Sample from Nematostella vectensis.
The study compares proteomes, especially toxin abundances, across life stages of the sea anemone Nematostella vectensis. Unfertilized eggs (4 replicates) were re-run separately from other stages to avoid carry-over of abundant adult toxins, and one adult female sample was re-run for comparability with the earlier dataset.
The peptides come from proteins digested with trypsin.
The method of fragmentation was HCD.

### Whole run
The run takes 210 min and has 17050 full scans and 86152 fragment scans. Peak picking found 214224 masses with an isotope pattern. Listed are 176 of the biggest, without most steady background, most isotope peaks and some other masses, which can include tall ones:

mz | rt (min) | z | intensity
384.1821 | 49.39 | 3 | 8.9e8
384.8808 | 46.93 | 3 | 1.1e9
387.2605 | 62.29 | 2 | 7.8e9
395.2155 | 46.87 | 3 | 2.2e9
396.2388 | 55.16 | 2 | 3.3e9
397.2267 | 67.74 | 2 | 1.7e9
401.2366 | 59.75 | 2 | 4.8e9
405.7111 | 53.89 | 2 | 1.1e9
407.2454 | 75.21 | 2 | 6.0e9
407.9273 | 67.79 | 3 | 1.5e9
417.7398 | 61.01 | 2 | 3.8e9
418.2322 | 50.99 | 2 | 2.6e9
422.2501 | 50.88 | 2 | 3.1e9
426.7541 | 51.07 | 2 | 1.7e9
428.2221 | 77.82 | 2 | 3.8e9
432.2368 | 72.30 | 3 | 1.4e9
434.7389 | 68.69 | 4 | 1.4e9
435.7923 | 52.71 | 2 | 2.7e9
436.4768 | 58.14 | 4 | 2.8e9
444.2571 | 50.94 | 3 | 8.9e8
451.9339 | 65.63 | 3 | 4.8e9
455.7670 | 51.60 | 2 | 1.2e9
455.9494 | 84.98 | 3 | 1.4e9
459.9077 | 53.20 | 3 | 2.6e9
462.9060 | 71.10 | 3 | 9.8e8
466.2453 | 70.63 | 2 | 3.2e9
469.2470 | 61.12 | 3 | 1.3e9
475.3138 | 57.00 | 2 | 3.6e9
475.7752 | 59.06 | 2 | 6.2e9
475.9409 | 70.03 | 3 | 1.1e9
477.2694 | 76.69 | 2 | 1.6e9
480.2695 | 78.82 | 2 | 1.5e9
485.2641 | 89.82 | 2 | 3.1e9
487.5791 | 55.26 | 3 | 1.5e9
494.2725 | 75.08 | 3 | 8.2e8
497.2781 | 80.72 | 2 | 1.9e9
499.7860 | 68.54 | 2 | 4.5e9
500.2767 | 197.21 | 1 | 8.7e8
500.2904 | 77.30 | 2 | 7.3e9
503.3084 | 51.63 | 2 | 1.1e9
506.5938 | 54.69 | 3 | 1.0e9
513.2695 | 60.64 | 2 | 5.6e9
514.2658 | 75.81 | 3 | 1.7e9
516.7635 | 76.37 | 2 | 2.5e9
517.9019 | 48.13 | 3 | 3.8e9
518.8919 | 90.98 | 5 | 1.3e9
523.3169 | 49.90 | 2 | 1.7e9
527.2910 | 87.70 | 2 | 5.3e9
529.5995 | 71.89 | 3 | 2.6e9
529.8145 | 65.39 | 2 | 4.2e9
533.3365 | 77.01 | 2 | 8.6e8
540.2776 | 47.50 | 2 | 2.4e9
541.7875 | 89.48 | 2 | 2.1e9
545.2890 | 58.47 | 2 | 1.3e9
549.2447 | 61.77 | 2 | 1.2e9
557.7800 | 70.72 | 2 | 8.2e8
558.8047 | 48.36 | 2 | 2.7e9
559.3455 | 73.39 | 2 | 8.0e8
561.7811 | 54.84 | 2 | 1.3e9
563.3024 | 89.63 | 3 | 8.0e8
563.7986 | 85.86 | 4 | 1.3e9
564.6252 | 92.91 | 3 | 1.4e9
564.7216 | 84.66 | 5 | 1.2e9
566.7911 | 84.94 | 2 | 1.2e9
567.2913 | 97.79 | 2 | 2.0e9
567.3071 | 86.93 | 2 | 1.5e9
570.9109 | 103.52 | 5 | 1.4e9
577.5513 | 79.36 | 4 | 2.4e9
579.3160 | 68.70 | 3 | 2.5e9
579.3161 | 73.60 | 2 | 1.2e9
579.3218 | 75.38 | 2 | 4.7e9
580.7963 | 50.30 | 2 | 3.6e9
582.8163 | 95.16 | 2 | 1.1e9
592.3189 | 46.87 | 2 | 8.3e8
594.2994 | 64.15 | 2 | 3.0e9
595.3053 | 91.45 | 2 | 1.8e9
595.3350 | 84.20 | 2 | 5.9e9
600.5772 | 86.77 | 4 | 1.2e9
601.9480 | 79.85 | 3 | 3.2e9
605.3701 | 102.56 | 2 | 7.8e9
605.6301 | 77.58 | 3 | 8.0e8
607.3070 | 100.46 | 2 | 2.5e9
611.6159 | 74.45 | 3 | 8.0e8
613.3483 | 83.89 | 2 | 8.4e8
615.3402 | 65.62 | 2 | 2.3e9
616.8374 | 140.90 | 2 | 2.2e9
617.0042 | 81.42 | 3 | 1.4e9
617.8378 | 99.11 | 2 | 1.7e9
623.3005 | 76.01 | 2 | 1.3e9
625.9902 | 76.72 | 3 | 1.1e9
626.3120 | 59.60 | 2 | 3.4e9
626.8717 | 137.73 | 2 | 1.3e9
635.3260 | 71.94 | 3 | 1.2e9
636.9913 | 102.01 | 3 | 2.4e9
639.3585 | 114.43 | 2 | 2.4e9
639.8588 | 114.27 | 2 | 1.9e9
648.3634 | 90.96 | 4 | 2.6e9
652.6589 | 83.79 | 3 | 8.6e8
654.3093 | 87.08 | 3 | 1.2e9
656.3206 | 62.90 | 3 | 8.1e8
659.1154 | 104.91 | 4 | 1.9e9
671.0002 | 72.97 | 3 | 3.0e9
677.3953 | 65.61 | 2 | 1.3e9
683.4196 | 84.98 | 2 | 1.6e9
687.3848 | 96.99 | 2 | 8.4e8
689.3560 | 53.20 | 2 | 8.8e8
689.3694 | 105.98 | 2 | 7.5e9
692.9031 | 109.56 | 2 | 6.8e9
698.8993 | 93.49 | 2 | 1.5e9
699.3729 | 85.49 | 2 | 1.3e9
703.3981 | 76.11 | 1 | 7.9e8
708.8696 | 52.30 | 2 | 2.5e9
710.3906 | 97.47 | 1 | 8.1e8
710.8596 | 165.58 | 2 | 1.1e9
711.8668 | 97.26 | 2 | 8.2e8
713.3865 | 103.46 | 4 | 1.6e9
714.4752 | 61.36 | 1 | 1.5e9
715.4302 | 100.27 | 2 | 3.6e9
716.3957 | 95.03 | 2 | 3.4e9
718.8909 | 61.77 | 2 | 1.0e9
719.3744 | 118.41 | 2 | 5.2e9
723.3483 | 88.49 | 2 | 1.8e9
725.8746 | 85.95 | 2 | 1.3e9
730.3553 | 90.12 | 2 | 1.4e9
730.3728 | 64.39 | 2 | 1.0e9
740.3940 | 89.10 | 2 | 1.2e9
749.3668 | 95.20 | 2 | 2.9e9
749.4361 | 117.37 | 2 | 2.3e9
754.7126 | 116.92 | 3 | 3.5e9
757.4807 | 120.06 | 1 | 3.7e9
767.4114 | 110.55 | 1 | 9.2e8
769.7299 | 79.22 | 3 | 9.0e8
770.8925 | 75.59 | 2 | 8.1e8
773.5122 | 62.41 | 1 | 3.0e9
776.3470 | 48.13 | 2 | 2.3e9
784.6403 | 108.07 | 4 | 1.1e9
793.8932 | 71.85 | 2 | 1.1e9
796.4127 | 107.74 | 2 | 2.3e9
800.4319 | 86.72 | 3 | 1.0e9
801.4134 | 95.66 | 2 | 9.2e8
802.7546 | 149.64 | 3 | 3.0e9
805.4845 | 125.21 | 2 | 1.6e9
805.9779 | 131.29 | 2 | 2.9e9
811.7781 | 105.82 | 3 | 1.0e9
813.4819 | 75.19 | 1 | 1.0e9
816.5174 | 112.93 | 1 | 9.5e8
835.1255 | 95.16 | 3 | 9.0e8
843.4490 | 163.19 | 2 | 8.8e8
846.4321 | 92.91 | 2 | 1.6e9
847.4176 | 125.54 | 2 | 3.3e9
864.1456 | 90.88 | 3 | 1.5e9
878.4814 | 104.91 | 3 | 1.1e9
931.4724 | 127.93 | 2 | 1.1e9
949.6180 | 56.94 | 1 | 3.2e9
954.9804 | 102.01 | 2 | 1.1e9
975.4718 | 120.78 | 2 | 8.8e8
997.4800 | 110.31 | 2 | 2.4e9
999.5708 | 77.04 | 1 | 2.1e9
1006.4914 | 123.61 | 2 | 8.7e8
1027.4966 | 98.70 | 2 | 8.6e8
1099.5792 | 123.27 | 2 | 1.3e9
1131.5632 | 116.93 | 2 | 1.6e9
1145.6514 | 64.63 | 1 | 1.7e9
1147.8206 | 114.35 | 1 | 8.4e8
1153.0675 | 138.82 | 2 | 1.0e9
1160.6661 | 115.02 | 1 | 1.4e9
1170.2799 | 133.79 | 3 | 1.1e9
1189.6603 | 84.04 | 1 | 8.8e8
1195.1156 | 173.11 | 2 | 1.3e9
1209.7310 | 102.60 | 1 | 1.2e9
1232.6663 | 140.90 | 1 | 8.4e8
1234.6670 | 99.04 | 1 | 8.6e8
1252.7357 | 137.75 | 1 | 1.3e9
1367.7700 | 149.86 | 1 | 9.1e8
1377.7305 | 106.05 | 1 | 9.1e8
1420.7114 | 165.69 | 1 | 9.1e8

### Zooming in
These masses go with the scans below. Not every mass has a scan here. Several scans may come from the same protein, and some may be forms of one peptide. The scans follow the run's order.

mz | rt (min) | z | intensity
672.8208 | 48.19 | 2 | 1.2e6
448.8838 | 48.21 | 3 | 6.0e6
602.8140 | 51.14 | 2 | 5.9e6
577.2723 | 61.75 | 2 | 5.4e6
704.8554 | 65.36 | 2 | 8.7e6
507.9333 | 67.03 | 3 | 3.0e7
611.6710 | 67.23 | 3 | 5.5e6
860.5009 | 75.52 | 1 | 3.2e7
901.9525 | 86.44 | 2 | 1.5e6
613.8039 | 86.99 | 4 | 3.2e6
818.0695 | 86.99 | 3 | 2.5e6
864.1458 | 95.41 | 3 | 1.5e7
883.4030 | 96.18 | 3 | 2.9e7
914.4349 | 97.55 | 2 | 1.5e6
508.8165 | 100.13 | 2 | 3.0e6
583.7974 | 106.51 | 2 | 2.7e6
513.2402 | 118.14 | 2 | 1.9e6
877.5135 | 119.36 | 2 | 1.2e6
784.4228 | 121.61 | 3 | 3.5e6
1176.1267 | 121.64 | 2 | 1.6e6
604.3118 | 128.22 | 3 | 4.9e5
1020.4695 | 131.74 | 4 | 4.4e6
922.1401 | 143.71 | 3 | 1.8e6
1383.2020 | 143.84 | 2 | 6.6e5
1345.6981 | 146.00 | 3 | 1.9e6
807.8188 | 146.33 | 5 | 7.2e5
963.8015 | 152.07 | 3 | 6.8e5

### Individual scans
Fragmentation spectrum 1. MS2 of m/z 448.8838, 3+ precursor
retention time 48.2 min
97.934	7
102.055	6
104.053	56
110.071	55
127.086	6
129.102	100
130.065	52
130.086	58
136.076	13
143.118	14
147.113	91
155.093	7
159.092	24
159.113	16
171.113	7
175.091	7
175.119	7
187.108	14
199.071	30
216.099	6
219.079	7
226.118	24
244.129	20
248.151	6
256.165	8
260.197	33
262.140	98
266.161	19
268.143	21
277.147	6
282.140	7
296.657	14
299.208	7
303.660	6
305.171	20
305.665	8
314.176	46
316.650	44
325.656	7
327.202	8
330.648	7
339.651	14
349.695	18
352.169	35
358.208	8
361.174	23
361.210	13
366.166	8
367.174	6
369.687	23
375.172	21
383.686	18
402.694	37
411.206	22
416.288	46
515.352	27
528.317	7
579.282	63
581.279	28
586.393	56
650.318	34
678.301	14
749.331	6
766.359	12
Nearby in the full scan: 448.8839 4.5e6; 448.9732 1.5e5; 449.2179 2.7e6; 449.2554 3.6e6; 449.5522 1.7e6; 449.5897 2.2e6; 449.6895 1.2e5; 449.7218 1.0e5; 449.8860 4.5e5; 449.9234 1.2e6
Peak identities:
147.113,y1
262.140,y2
361.210,y3
579.282,y5
650.318,y6
266.161,b2
581.279,b4
766.359,b6
383.686,b6²⁺
129.102,y1-H2O
130.086,y1-NH3
244.129,y2-H2O
248.151,b2-H2O
282.140,b4-H2O²⁺
678.301,b5-NH3
339.651,b5-NH3²⁺
749.331,b6-NH3
375.172,b6-NH3²⁺
159.113,internal SV-CO
187.108,internal SV
219.079,internal MS
102.055,imm. E
104.053,imm. M
110.071,imm. H
159.092,imm. W
Best candidate: HKWENAMSVDK (99%)

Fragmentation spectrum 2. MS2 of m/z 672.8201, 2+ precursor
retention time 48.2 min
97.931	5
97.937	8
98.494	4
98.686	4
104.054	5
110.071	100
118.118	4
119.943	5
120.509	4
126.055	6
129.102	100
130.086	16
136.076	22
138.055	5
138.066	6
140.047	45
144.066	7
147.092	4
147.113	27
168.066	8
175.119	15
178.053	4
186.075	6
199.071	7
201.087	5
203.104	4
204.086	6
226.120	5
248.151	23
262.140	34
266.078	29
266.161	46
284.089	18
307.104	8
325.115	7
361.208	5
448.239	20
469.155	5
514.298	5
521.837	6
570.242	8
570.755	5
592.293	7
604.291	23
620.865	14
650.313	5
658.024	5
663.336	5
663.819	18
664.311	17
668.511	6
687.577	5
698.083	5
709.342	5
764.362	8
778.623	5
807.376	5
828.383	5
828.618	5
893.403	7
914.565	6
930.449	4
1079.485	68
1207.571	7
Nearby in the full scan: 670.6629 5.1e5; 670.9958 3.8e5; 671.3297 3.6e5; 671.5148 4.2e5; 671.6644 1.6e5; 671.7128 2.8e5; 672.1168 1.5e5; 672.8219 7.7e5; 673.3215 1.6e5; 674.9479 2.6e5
The same neutral mass as scan 1, at another charge and at about the same time. Shared peaks include scan 1's b2, y1, y2, y3 and y6.
Peak identities:
147.113,y1
262.140,y2
361.208,y3
448.239,y4
650.313,y6
764.362,y7
893.403,y8
1079.485,y9
1207.571,y10
604.291,y10²⁺
266.161,b2
129.102,y1-H2O
130.086,y1-NH3
248.151,b2-H2O
663.819,parent-H2O²⁺
664.311,parent-NH3²⁺
104.054,imm. M
110.071,imm. H
Best candidate: HKWENAMSVDK (99%)

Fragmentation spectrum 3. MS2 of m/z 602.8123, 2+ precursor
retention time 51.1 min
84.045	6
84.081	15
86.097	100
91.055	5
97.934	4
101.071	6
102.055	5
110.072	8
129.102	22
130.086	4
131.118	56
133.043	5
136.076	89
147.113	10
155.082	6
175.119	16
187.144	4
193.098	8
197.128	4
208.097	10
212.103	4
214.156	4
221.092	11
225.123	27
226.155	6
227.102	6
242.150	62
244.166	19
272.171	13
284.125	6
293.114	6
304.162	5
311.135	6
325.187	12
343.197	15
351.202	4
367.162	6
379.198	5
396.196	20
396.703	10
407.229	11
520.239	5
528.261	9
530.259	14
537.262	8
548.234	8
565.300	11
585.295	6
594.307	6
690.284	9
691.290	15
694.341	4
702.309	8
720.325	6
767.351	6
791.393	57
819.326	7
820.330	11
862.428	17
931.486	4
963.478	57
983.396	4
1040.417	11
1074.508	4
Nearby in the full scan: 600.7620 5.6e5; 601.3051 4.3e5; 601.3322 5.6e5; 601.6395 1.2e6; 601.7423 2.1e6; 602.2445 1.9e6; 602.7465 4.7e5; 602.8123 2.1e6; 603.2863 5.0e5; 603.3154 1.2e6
Peak identities:
147.113,y1
244.166,y2
407.229,y3
565.300,y5
694.341,y6
791.393,y7
396.196,y7²⁺
862.428,y8
963.478,y9
242.150,b2
343.197,b3
129.102,y1-H2O
130.086,y1-NH3
226.155,y2-H2O
1074.508,y10-NH3
537.262,y10-H2O²⁺
225.123,b2-NH3
325.187,b3-H2O
214.156,a2
227.102,internal PE
284.125,internal PEG
548.234,internal PEGTY
84.045,imm. E-H2O
84.081,imm. K-NH3
86.097,imm. L/I
101.071,imm. Q
102.055,imm. E
136.076,imm. Y
Best candidate: LQTAPEGTYPK (99%)

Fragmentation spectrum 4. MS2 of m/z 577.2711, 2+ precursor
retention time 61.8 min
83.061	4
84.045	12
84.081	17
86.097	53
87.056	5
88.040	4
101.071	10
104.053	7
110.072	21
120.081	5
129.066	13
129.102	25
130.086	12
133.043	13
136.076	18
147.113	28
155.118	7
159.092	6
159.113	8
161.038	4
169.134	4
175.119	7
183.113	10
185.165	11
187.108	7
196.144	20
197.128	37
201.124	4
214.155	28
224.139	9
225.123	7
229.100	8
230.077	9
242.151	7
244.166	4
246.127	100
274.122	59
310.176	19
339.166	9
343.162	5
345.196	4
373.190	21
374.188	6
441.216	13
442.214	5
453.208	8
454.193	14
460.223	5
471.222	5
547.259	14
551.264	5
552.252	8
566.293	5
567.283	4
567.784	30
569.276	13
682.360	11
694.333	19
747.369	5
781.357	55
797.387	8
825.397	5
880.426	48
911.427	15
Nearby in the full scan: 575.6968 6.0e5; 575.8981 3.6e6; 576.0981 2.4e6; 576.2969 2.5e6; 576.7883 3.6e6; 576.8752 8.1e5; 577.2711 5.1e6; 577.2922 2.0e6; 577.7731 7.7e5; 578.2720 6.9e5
Peak identities:
175.119,y1
547.259,y5
781.357,y7
880.426,y8
274.122,b2
373.190,b3
460.223,b4
442.214,b4-H2O
133.043,a1
246.127,a2
345.196,a3
159.113,internal VS-CO
187.108,internal VS
86.097,imm. L/I
87.056,imm. N
120.081,imm. F
Best candidate: C(+57.02)LVSFSNNGR (90%)

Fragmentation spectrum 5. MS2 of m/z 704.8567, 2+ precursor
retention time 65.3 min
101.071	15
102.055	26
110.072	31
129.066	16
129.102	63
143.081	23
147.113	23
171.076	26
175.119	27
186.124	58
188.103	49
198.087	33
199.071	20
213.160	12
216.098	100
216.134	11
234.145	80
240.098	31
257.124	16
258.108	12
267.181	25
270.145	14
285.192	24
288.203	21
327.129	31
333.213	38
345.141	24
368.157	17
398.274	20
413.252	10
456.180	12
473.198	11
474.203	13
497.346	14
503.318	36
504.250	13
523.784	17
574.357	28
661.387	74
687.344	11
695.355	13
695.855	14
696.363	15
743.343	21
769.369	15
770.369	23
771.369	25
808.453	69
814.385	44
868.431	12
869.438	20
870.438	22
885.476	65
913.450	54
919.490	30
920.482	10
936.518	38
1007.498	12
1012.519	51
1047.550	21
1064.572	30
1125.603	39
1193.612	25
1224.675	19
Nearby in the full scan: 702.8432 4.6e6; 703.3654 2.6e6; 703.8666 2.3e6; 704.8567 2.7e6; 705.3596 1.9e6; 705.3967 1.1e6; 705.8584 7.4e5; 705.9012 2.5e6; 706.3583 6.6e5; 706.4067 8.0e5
Peak identities:
147.113,y1
234.145,y2
333.213,y3
503.318,y5
574.357,y6
661.387,y7
808.453,y8
936.518,y9
1064.572,y10
1193.612,y11
216.098,b2
345.141,b3
473.198,b4
129.102,y1-H2O
216.134,y2-H2O
919.490,y9-NH3
1047.550,y10-NH3
523.784,y10-H2O²⁺
198.087,b2-H2O
199.071,b2-NH3
327.129,b3-H2O
188.103,a2
695.855,parent-H2O²⁺
129.066,internal AG
213.160,internal LV
240.098,internal EQ-H2O
257.124,internal QQ
258.108,internal EQ
101.071,imm. Q
102.055,imm. E
696.363,parent-H2O²⁺+i
Best candidate: NTEQQFSAGLVSK (99%)
Probably co-isolated: GKVIVVAYANYGR [z=2] - y1 175.119, b2 186.124, b3 285.192, b4 398.274, b5 497.346, y6 743.343, y7 814.385, y8 913.450, y9 1012.519, y10 1125.603, y11 1224.675

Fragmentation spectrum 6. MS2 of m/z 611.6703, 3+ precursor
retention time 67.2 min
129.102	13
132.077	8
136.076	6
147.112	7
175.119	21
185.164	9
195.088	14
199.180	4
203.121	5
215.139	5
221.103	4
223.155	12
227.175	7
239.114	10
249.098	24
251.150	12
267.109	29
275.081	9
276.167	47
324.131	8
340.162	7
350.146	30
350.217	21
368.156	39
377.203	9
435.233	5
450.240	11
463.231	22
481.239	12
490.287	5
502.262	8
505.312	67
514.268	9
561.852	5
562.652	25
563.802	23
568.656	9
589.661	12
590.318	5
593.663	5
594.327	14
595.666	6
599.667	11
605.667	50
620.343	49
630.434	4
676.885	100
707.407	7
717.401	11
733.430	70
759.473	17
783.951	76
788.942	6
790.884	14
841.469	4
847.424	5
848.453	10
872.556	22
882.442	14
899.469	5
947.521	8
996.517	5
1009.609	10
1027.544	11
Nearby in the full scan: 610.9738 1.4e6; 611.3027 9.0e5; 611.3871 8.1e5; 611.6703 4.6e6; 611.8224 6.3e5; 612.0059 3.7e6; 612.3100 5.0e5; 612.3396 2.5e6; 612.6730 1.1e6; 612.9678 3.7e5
Peak identities:
175.119,y1
276.167,y2
502.262,y4
899.469,y8
450.240,y8²⁺
514.268,y9²⁺
563.802,y10²⁺
620.343,y11²⁺
676.885,y12²⁺
733.430,y13²⁺
783.951,y14²⁺
568.656,y15³⁺
267.109,b2
368.156,b3
481.239,b4
594.327,b5
707.407,b6
882.442,y8-NH3
249.098,b2-H2O
350.146,b3-H2O
463.231,b4-H2O
239.114,a2
340.162,a3
605.667,parent-H2O³⁺
199.180,internal IL-CO
215.139,internal TI
227.175,internal IL
Best candidate: (+42.01)-SHTILLVQPGSRPETR (99%)
Probably co-isolated: VIHLETLLKR [z=2] - b3 350.217, y5 630.434, y6 759.473, y7 872.556, y8 1009.609

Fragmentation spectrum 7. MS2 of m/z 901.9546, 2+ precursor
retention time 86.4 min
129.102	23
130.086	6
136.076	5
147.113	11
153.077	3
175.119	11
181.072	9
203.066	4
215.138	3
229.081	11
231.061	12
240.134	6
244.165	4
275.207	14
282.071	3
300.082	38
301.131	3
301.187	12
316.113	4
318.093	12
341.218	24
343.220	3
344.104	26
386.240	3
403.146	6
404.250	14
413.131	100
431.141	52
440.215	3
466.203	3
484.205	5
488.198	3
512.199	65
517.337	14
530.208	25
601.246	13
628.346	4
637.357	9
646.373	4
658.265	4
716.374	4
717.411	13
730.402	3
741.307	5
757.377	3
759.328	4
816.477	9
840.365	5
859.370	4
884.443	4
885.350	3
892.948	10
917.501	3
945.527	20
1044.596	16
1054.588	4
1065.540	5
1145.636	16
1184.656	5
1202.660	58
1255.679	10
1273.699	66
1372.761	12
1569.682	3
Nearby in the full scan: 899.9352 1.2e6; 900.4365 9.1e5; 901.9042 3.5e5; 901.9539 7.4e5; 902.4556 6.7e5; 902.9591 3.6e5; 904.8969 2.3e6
Peak identities:
147.113,y1
275.207,y2
404.250,y3
517.337,y4
646.373,y5
717.411,y6
816.477,y7
945.527,y8
1044.596,y9
1145.636,y10
1202.660,y11
1273.699,y12
637.357,y12²⁺
1372.761,y13
730.402,y14²⁺
229.081,b2
344.104,b3
431.141,b4
530.208,b5
601.246,b6
658.265,b7
129.102,y1-H2O
130.086,y1-NH3
386.240,y3-H2O
1184.656,y11-H2O
1255.679,y12-H2O
628.346,y12-H2O²⁺
413.131,b4-H2O
512.199,b5-H2O
741.307,b8-H2O
840.365,b9-H2O
316.113,a3
403.146,a4
892.948,parent-H2O²⁺
203.066,internal DS
231.061,internal DD
300.082,internal DDS-H2O
318.093,internal DDS
Best candidate: (+42.01)-ADDSVAGTVEVAEIEKK (99%)

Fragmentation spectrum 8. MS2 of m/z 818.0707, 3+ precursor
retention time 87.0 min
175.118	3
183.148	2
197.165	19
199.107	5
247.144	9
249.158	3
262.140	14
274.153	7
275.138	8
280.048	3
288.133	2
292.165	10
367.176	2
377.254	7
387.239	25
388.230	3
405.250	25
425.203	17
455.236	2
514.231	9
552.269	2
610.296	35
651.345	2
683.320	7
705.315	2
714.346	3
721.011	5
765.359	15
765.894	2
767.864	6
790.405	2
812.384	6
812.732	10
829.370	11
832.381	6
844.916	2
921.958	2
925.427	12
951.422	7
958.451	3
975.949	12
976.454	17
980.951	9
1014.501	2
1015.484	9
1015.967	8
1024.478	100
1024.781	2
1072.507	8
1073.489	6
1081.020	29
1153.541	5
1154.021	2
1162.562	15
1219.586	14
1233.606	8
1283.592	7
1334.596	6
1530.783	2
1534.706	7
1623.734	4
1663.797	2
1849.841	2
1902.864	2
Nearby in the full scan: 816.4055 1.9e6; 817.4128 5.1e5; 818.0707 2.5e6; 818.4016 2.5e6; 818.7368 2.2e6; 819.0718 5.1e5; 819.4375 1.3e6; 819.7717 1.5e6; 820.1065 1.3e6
Peak identities:
262.140,y2
425.203,y3
765.359,y6
976.454,y8
1219.586,y10
610.296,y10²⁺
1334.596,y11
1534.706,y13
767.864,y13²⁺
1663.797,y14
832.381,y14²⁺
1849.841,y15
925.427,y15²⁺
975.949,y16²⁺
1024.478,y17²⁺
683.320,y17³⁺
1081.020,y18²⁺
721.011,y18³⁺
1162.562,y19²⁺
292.165,b2
405.250,b3
1233.606,b10
1014.501,b17²⁺
1153.541,b19²⁺
958.451,y8-H2O
1015.484,y17-H2O²⁺
1015.967,y17-NH3²⁺
1072.507,y18-NH3²⁺
1154.021,y19-NH3²⁺
274.153,b2-H2O
275.138,b2-NH3
387.239,b3-H2O
388.230,b3-NH3
377.254,a3
812.384,parent-NH3³⁺
199.107,internal PT
288.133,internal TW
455.236,internal SRPN
514.231,internal PTWE
714.346,internal PTWESL
Best candidate: KYLPTWESLDSRPNPGWYDK (99%)

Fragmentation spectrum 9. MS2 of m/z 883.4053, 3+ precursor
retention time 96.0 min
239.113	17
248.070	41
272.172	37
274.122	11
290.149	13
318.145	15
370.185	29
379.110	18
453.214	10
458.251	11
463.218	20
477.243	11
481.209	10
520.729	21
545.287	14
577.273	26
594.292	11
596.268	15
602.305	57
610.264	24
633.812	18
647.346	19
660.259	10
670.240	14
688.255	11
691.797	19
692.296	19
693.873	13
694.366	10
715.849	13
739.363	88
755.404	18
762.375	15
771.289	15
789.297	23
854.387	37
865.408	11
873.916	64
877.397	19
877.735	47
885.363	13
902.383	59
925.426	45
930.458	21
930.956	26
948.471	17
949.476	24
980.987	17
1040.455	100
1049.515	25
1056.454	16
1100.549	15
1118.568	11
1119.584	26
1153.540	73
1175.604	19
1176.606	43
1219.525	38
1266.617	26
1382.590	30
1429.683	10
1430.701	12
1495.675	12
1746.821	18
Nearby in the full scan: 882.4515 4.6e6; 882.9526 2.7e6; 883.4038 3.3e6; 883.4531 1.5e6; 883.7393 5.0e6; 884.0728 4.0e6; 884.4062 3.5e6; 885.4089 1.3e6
Peak identities:
272.172,y2
458.251,y3
545.287,y4
602.305,y5
739.363,y6
370.185,y6²⁺
854.387,y7
925.426,y8
463.218,y8²⁺
1040.455,y9
520.729,y9²⁺
1153.540,y10
577.273,y10²⁺
1266.617,y11
633.812,y11²⁺
1429.683,y12
1746.821,y15
873.916,y15²⁺
930.458,y16²⁺
980.987,y17²⁺
1049.515,y18²⁺
248.070,b2
379.110,b3
688.255,b6
789.297,b7
902.383,b8
1056.454,b10
1219.525,b11
610.264,b11²⁺
1382.590,b12
691.797,b12²⁺
1495.675,b13
865.408,y15-NH3²⁺
670.240,b6-H2O
771.289,b7-H2O
660.259,a6
877.397,parent-H2O³⁺
877.735,parent-NH3³⁺
239.113,internal TH
318.145,internal PGY
481.209,internal PGYY
594.292,internal PGYYL
692.296,b12²⁺+i
930.956,y16²⁺+i
Best candidate: SC(+57.02)MATHTLPGYYLLDADHGSWPR (75%)

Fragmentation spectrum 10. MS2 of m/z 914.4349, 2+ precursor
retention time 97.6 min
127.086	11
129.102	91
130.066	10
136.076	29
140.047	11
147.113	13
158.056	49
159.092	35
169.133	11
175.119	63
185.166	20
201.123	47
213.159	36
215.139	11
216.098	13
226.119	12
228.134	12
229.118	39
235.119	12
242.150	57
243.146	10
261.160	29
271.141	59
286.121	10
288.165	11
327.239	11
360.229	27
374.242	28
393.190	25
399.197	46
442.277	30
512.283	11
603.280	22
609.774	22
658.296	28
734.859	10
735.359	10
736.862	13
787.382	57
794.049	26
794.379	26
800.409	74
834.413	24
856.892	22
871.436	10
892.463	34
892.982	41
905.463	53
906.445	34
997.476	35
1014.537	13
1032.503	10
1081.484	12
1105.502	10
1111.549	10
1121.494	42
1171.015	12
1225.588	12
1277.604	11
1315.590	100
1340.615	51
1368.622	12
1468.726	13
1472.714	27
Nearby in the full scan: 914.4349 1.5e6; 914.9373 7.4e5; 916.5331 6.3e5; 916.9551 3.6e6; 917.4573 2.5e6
Peak identities:
175.119,y1
834.413,y7
997.476,y8
1225.588,y10
1340.615,y11
734.859,y12²⁺
229.118,b2
603.280,b5
201.123,a2
136.076,imm. Y
735.359,y12²⁺+i
Best candidate: DLMKDDIYNTVMVDR (99%)

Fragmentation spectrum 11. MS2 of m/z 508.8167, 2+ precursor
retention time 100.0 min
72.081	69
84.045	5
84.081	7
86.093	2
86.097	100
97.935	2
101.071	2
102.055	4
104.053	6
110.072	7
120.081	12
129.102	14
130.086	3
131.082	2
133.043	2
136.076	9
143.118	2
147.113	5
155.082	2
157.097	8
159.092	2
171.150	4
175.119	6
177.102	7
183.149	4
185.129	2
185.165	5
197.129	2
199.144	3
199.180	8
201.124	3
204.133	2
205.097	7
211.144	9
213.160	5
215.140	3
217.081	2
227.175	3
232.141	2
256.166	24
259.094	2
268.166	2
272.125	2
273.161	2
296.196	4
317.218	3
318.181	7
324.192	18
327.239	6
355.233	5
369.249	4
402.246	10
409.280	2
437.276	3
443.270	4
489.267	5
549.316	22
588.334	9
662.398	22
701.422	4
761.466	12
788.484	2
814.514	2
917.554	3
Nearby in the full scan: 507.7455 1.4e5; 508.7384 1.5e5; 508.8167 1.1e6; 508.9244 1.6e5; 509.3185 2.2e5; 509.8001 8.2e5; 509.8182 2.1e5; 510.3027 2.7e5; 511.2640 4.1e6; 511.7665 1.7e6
Peak identities:
175.119,y1
232.141,y2
402.246,y4
549.316,y5
662.398,y6
761.466,y7
917.554,y9
157.097,b2
256.166,b3
355.233,b4
129.102,a2
327.239,a4
171.150,internal VV-CO
177.102,internal FG-CO
185.165,internal VI-CO
199.144,internal VV
205.097,internal FG
213.160,internal VI
318.181,internal IFG
369.249,internal GVVI
72.081,imm. V
86.097,imm. L/I
120.081,imm. F
Best candidate: VGVVIFGLGR (99%)

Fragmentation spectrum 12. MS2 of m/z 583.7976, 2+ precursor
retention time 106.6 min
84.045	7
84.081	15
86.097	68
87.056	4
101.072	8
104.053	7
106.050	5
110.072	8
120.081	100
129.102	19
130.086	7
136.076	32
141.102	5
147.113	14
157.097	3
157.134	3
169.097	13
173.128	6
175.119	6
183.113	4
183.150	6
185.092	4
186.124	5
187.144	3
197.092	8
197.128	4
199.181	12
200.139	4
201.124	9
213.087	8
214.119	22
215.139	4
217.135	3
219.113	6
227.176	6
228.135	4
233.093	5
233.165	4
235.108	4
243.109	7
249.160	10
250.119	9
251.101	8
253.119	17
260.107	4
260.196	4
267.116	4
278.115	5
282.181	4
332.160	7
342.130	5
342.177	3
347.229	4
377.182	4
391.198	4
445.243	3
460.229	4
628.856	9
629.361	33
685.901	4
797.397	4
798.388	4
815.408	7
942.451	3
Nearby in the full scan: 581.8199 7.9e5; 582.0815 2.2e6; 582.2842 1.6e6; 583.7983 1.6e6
Peak identities:
106.050,y1
253.119,y2
201.124,b2
332.160,b3
460.229,b4
815.408,b7
235.108,y2-H2O
183.113,b2-H2O
797.397,b7-H2O
798.388,b7-NH3
173.128,a2
342.177,internal NQV
84.045,imm. Q-NH3
86.097,imm. L/I
87.056,imm. N
101.072,imm. Q
104.053,imm. M
120.081,imm. F
Best candidate: VTMQLNQVFS (99%)

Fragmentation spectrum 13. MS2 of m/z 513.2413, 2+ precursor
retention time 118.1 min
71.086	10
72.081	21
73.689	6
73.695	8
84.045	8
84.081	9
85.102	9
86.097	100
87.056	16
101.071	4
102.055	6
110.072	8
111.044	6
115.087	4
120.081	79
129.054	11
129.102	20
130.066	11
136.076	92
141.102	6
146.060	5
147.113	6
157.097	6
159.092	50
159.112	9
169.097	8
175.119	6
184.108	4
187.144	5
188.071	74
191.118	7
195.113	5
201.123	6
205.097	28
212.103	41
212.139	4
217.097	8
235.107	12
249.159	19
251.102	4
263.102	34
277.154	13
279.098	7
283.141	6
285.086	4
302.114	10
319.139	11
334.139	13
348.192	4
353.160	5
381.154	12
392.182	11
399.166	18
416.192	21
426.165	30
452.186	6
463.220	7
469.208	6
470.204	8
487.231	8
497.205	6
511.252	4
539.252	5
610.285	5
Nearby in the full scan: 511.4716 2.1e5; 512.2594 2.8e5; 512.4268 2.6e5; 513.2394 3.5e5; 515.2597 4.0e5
Peak identities:
205.097,y1
319.139,y2
416.192,y3
487.231,y4
263.102,b2
426.165,b3
539.252,b4
610.285,b5
302.114,y2-NH3
399.166,y3-NH3
470.204,y4-NH3
235.107,a2
511.252,a4
141.102,internal AP-CO
169.097,internal AP
184.108,internal PN-CO
212.103,internal PN
249.159,internal YI-CO
251.102,internal DY-CO
277.154,internal YI
279.098,internal DY
283.141,internal APN
348.192,internal YIA
392.182,internal DYI
463.220,internal DYIA
86.097,imm. L/I
87.056,imm. N
120.081,imm. F
136.076,imm. Y
159.092,imm. W
Best candidate: FDYIAPNW (99%)

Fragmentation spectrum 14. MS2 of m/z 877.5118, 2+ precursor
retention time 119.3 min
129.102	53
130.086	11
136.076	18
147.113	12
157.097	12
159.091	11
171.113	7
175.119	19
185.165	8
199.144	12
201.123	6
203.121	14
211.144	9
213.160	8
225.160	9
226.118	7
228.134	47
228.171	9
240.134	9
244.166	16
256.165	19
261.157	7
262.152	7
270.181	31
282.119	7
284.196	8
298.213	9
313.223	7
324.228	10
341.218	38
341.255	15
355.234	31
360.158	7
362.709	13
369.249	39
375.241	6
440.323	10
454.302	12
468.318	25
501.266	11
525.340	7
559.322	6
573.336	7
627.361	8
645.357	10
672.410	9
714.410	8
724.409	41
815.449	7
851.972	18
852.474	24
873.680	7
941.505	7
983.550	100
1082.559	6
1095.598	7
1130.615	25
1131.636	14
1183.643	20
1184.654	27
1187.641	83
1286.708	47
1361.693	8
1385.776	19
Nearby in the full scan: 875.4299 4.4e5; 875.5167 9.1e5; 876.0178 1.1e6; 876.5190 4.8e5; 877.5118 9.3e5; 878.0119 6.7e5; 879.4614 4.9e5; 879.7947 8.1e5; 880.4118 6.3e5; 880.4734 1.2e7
Peak identities:
175.119,y1
262.152,y2
714.410,y6
983.550,y9
1130.615,y10
1187.641,y11
1286.708,y12
1385.776,y13
171.113,b2
270.181,b3
369.249,b4
468.318,b5
341.255,a4
440.323,a5
256.165,internal GVV
298.213,internal VVV
324.228,internal PII
355.234,internal GVVV
Best candidate: IGVVVVGFPATPIIESR (99%)

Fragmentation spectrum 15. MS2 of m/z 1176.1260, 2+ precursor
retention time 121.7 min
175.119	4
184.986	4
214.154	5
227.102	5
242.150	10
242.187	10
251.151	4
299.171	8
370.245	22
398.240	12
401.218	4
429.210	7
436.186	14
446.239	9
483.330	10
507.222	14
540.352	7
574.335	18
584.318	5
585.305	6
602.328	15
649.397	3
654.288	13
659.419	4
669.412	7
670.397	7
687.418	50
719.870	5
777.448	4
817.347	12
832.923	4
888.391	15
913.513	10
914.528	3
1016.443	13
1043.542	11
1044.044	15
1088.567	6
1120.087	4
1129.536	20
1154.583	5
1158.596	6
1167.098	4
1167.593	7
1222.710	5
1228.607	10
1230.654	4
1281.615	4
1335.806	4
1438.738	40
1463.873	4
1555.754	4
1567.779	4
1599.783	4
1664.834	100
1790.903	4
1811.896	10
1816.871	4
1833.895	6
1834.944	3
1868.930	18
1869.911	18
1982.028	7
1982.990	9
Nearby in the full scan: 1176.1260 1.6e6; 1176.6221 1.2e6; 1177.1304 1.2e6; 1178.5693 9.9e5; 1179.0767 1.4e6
Peak identities:
436.186,y3
507.222,y4
654.288,y5
817.347,y6
888.391,y7
1016.443,y8
1129.536,y9
1228.607,y10
1438.738,y12
719.870,y12²⁺
1567.779,y13
1664.834,y14
832.923,y14²⁺
1811.896,y15
1868.930,y16
1982.028,y17
242.187,b2
370.245,b3
483.330,b4
540.352,b5
687.418,b6
913.513,b8
1222.710,b11
1335.806,b12
1463.873,b13
669.412,b6-H2O
670.397,b6-NH3
659.419,a6
214.154,internal QL-CO
227.102,internal PE
242.150,internal QL
299.171,internal QLG
446.239,internal QLGF
Best candidate: LKQLGFPEPLVIQAYFAC(+57.02)EK (99%)

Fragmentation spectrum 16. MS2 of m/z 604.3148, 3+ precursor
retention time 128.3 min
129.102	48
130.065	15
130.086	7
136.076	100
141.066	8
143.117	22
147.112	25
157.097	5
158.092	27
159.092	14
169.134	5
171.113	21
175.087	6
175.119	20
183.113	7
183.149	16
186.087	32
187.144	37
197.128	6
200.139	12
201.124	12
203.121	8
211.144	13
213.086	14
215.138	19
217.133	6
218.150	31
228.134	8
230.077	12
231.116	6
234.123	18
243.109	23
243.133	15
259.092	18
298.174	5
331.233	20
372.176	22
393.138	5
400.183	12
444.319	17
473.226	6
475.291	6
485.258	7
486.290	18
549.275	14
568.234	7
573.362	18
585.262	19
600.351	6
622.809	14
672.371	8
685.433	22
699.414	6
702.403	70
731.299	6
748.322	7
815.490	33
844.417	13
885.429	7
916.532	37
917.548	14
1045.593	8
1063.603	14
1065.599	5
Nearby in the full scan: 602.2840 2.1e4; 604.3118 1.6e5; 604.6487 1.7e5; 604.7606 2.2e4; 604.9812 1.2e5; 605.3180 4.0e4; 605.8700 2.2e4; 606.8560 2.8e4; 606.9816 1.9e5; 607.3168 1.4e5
Peak identities:
147.112,y1
218.150,y2
331.233,y3
444.319,y4
573.362,y5
702.403,y6
815.490,y7
916.532,y8
1063.603,y9
186.087,b2
243.109,b3
585.262,b6
748.322,b7
129.102,y1-H2O
130.086,y1-NH3
200.139,y2-H2O
201.124,y2-NH3
1045.593,y9-H2O
568.234,b6-NH3
731.299,b7-NH3
158.092,a2
143.117,internal GI-CO
171.113,internal GI
187.144,internal TI-CO
197.128,internal TI-H2O
215.138,internal TI
228.134,internal IN
230.077,internal ND
243.133,internal IE
259.092,internal EE
372.176,internal IEE
393.138,internal NDY
400.183,internal GIND
473.226,internal TIEE
485.258,internal IEEL
136.076,imm. Y
Best candidate: NAGINDYFTIEELIAK (99%)

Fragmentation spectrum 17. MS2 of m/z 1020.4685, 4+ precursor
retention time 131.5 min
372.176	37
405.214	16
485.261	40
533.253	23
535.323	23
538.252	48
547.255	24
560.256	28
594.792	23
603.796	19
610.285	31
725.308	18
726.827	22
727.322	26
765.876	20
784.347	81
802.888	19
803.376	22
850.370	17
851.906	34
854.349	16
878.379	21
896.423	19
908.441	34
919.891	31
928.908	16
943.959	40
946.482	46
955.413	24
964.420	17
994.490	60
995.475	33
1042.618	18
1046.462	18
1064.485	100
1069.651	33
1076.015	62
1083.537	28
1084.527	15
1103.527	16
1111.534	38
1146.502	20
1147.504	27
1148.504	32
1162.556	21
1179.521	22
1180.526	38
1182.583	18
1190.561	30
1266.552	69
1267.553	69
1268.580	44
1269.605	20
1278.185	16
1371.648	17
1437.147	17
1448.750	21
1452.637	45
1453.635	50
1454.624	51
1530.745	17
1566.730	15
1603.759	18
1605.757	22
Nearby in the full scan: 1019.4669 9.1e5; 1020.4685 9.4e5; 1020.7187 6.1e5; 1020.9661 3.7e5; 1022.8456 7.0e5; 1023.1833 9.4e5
Peak identities:
946.482,y8
1083.537,y9
1530.745,y13
765.876,y13²⁺
851.906,y15²⁺
908.441,y16²⁺
943.959,y17²⁺
994.490,y18²⁺
1076.015,y19²⁺
1111.534,y20²⁺
1190.561,y22²⁺
560.256,b5
547.255,b10²⁺
603.796,b11²⁺
1452.637,b13
726.827,b13²⁺
784.347,b14²⁺
878.379,b16²⁺
928.908,b17²⁺
964.420,b18²⁺
538.252,b10-H2O²⁺
594.792,b11-H2O²⁺
919.891,b17-H2O²⁺
955.413,b18-H2O²⁺
1179.521,b22-H2O²⁺
1453.635,b27-H2O²⁺
727.322,b13²⁺+i
Best candidate: HLGDHPYTATLMDDMGTAYTALGDYVNAHGC(+57.02)LQEALR isolated at M+1 (90%)

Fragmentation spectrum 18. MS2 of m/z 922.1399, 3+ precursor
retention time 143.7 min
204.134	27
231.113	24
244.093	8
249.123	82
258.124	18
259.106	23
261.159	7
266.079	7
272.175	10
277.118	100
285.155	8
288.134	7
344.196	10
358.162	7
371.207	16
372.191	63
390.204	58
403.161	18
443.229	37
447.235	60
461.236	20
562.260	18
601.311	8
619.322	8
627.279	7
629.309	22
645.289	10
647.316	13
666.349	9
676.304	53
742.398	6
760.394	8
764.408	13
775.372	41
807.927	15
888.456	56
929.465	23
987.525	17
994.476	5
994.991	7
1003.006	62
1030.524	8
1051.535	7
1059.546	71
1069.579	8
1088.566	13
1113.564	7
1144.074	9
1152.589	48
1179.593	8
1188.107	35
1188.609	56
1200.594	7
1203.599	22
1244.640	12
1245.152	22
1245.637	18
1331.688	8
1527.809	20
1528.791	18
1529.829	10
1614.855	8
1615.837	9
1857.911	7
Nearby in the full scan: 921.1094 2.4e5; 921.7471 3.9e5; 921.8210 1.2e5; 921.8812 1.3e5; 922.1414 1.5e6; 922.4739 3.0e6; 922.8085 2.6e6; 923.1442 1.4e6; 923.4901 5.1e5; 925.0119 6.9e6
Peak identities:
204.134,y2
447.235,y4
562.260,y5
676.304,y6
775.372,y7
888.456,y8
987.525,y9
1088.566,y10
1203.599,y11
1331.688,y12
666.349,y12²⁺
1527.809,y14
764.408,y14²⁺
1614.855,y15
807.927,y15²⁺
1857.911,y17
929.465,y17²⁺
1003.006,y18²⁺
1059.546,y19²⁺
1152.589,y20²⁺
1244.640,y22²⁺
277.118,b2
390.204,b3
461.236,b4
647.316,b5
760.394,b6
1188.107,b21²⁺
994.476,y18-NH3²⁺
1144.074,y20-NH3²⁺
259.106,b2-H2O
372.191,b3-H2O
443.229,b4-H2O
629.309,b5-H2O
742.398,b6-H2O
1179.593,b21-NH3²⁺
249.123,a2
619.322,a5
244.093,internal NE
258.124,internal AW
261.159,internal FL
371.207,internal LAW
1188.609,b21²⁺+i
1245.152,y22²⁺+i
Best candidate: EFLAWLFNESPVKDTVLVNDGWGK (99%)

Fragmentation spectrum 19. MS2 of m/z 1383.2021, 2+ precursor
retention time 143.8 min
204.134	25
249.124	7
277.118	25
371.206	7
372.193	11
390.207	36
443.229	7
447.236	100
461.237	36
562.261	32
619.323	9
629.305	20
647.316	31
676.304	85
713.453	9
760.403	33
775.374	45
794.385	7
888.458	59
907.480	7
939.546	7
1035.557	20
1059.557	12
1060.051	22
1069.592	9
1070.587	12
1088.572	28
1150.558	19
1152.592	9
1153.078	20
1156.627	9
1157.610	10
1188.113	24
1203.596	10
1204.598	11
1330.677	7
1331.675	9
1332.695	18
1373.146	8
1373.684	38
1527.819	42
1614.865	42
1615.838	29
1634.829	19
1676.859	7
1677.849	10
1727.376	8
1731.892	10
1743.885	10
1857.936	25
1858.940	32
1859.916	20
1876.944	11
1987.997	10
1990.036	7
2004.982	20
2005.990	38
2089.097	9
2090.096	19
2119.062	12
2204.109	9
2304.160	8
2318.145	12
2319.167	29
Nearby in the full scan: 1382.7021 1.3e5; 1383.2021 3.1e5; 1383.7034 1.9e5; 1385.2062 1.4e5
Peak identities:
204.134,y2
447.236,y4
562.261,y5
676.304,y6
775.374,y7
888.458,y8
1088.572,y10
1203.596,y11
1331.675,y12
1527.819,y14
1614.865,y15
1743.885,y16
1857.936,y17
2004.982,y18
1059.557,y19²⁺
2304.160,y20
1152.592,y20²⁺
277.118,b2
390.207,b3
461.237,b4
647.316,b5
760.403,b6
907.480,b7
1150.558,b9
1676.859,b14
1876.944,b16
1990.036,b17
2089.097,b18
2318.145,b20
1188.113,b21²⁺
1987.997,y18-NH3
372.193,b3-H2O
443.229,b4-H2O
629.305,b5-H2O
1858.940,b16-H2O
1859.916,b16-NH3
249.124,a2
619.323,a5
1373.684,parent-H2O²⁺
371.206,internal LAW
1060.051,y19²⁺+i
1204.598,y11+i
1677.849,b14+i
2005.990,y18+i
2090.096,b18+i
2319.167,b20+i
Best candidate: EFLAWLFNESPVKDTVLVNDGWGK isolated at M+1 (99%)

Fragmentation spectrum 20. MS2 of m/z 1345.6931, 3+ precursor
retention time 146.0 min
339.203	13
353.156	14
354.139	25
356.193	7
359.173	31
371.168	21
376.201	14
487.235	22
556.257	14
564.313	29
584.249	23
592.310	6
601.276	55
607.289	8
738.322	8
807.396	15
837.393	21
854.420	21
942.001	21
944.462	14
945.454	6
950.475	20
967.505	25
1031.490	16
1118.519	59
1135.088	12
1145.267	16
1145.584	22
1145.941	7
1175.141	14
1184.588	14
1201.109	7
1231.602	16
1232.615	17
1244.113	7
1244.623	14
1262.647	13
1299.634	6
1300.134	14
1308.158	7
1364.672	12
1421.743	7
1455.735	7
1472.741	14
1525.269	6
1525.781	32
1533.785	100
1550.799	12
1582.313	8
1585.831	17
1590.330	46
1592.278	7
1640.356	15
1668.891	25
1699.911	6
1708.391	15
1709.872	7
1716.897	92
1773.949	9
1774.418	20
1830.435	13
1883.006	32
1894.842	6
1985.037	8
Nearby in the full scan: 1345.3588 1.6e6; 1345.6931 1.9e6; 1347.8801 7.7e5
Peak identities:
564.313,y4
807.396,y6
944.462,y7
1031.490,y8
1118.519,y9
1231.602,y10
1472.741,y12
1585.831,y13
1883.006,y16
942.001,y16²⁺
1135.088,y20²⁺
1244.113,y22²⁺
1308.158,y23²⁺
1364.672,y24²⁺
1533.785,y27²⁺
1590.330,y28²⁺
1716.897,y31²⁺
1773.949,y32²⁺
359.173,b3
487.235,b4
601.276,b5
854.420,b8
967.505,b9
1455.735,y12-NH3
1299.634,y23-NH3²⁺
1525.269,y27-NH3²⁺
1708.391,y31-NH3²⁺
584.249,b5-NH3
738.322,b7-NH3
837.393,b8-NH3
950.475,b9-NH3
339.203,internal LPQ
353.156,internal SHQ
356.193,internal VQQ
371.168,internal QQN
1232.615,y10+i
1244.623,y22²⁺+i
1300.134,y23-NH3²⁺+i
1525.781,y27-NH3²⁺+i
Best candidate: MVQQNPGVLPQLLQSMGQSNPSLLQLISSHQDEFIR isolated at M+2 (99%)

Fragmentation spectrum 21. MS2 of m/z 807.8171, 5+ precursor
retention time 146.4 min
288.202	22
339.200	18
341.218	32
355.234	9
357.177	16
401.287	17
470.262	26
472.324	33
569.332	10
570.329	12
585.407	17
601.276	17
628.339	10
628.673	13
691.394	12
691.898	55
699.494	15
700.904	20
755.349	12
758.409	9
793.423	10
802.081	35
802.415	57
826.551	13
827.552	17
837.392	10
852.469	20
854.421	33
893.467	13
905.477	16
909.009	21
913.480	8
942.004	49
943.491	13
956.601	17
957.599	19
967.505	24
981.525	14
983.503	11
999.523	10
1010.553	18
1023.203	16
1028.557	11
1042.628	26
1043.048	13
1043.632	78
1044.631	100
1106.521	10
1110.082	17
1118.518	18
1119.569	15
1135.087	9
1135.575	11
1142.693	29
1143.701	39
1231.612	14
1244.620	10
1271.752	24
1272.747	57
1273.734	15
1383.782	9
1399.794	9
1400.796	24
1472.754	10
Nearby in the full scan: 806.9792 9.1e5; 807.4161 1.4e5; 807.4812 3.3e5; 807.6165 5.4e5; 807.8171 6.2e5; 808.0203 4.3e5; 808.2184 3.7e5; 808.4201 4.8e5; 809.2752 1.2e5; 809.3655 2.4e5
Peak identities:
288.202,y2
1118.518,y9
1231.612,y10
1472.754,y12
793.423,y13²⁺
893.467,y15²⁺
942.004,y16²⁺
628.339,y16³⁺
999.523,y17²⁺
1043.048,y18²⁺
1135.575,y20²⁺
1244.620,y22²⁺
1023.203,y27³⁺
601.276,b5
755.349,b7
854.421,b8
967.505,b9
837.392,b8-NH3
1400.796,b13-H2O
339.200,internal LPQ
355.234,internal QLL
628.673,y16³⁺+i
Best candidate: MVQQNPGVLPQLLQSMGQSN(+0.98)PSLLQLISSHQDEFIR isolated at M+1 (85%)

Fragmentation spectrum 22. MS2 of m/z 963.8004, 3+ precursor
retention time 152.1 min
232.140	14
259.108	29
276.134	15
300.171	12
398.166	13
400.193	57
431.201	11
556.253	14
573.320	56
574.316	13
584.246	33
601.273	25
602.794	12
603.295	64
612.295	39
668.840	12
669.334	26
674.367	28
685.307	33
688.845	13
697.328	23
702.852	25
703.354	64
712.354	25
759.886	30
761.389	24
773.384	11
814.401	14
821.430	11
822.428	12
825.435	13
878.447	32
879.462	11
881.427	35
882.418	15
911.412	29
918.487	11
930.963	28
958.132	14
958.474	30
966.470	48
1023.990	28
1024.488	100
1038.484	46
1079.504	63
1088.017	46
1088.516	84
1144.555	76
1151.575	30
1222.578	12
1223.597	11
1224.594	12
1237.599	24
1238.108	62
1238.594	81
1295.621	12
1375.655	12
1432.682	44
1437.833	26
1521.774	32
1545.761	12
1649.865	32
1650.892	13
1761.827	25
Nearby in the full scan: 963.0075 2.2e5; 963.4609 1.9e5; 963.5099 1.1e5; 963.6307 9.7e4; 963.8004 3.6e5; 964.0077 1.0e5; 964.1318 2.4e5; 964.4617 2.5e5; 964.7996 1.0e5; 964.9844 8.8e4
Peak identities: none
Best candidate: no reliable match

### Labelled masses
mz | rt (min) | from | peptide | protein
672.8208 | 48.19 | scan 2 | HKWENAMSVDK | alpha-L-fucosidase (A7SJT4)
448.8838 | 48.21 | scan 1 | HKWENAMSVDK | alpha-L-fucosidase (A7SJT4)
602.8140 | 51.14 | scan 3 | LQTAPEGTYPK | Mitochondrial carnitine/acylcarnitine carrier protein (A7S3K4)
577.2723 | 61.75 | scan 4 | C(+57.02)LVSFSNNGR | Translocon-associated protein subunit alpha (A7RRI8)
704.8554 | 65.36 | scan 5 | NTEQQFSAGLVSK | Translocon-associated protein subunit alpha (A7RRI8)
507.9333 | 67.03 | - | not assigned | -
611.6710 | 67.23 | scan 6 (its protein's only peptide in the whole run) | (+42.01)-SHTILLVQPGSRPETR | Enhancer of rudimentary homolog (A7RZR0) (rests on one peptide)
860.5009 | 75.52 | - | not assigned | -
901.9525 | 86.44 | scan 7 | (+42.01)-ADDSVAGTVEVAEIEKK | Mitochondrial carnitine/acylcarnitine carrier protein (A7S3K4)
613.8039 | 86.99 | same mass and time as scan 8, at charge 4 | KYLPTWESLDSRPNPGWYDK | alpha-L-fucosidase (A7SJT4)
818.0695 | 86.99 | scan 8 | KYLPTWESLDSRPNPGWYDK | alpha-L-fucosidase (A7SJT4)
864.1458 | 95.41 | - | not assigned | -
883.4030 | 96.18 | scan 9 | SC(+57.02)MATHTLPGYYLLDADHGSWPR (uncertain) | -
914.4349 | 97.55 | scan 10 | DLMKDDIYNTVMVDR | Centromere/kinetochore protein zw10 homolog (A7SSG2)
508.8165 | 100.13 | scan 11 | VGVVIFGLGR | Inositol 2-dehydrogenase (A7SEM4)
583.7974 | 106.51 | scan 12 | VTMQLNQVFS | GMP reductase (A7SAK8)
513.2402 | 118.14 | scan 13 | FDYIAPNW | Mitochondrial carnitine/acylcarnitine carrier protein (A7S3K4)
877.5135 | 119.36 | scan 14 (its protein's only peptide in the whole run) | IGVVVVGFPATPIIESR | serine C-palmitoyltransferase (A7RZR1) (rests on one peptide)
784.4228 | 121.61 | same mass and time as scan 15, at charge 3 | LKQLGFPEPLVIQAYFAC(+57.02)EK | UV excision repair protein RAD23 (A7SRL4)
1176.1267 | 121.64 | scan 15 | LKQLGFPEPLVIQAYFAC(+57.02)EK | UV excision repair protein RAD23 (A7SRL4)
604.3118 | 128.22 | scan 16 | NAGINDYFTIEELIAK | alpha-L-fucosidase (A7SJT4)
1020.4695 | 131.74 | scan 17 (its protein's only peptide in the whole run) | HLGDHPYTATLMDDMGTAYTALGDYVNAHGC(+57.02)LQEALR isolated at M+1 | DED domain-containing protein (A7SNU7) (rests on one peptide)
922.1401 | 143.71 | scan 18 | EFLAWLFNESPVKDTVLVNDGWGK | alpha-L-fucosidase (A7SJT4)
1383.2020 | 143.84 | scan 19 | EFLAWLFNESPVKDTVLVNDGWGK isolated at M+1 | alpha-L-fucosidase (A7SJT4)
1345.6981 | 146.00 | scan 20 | MVQQNPGVLPQLLQSMGQSNPSLLQLISSHQDEFIR isolated at M+2 | UV excision repair protein RAD23 (A7SRL4)
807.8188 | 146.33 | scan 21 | MVQQNPGVLPQLLQSMGQSN(+0.98)PSLLQLISSHQDEFIR isolated at M+1 | UV excision repair protein RAD23 (A7SRL4)
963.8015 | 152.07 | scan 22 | not assigned | -

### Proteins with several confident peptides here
- Scans 1, 2, 8, 16, 18 and 19: 4 peptides of alpha-L-fucosidase (NEMVEDRAFT_v1g120822, A7SJT4). These scans cover residues 22-41, 240-263, 287-297 and 305-320 of its 463 residues.
- Scans 3, 7 and 13: 3 peptides of Mitochondrial carnitine/acylcarnitine carrier protein (NEMVEDRAFT_v1g242628, A7S3K4). These scans cover residues 2-18, 254-264 and 311-318 of its 318 residues.
- Scans 4 and 5: 2 peptides of Translocon-associated protein subunit alpha (NEMVEDRAFT_v1g90748, A7RRI8). These scans cover residues 95-117 of its 291 residues.
- Scans 15, 20 and 21: 2 peptides of UV excision repair protein RAD23 (NEMVEDRAFT_v1g246958, A7SRL4). These scans cover residues 245-280 and 328-347 of its 364 residues.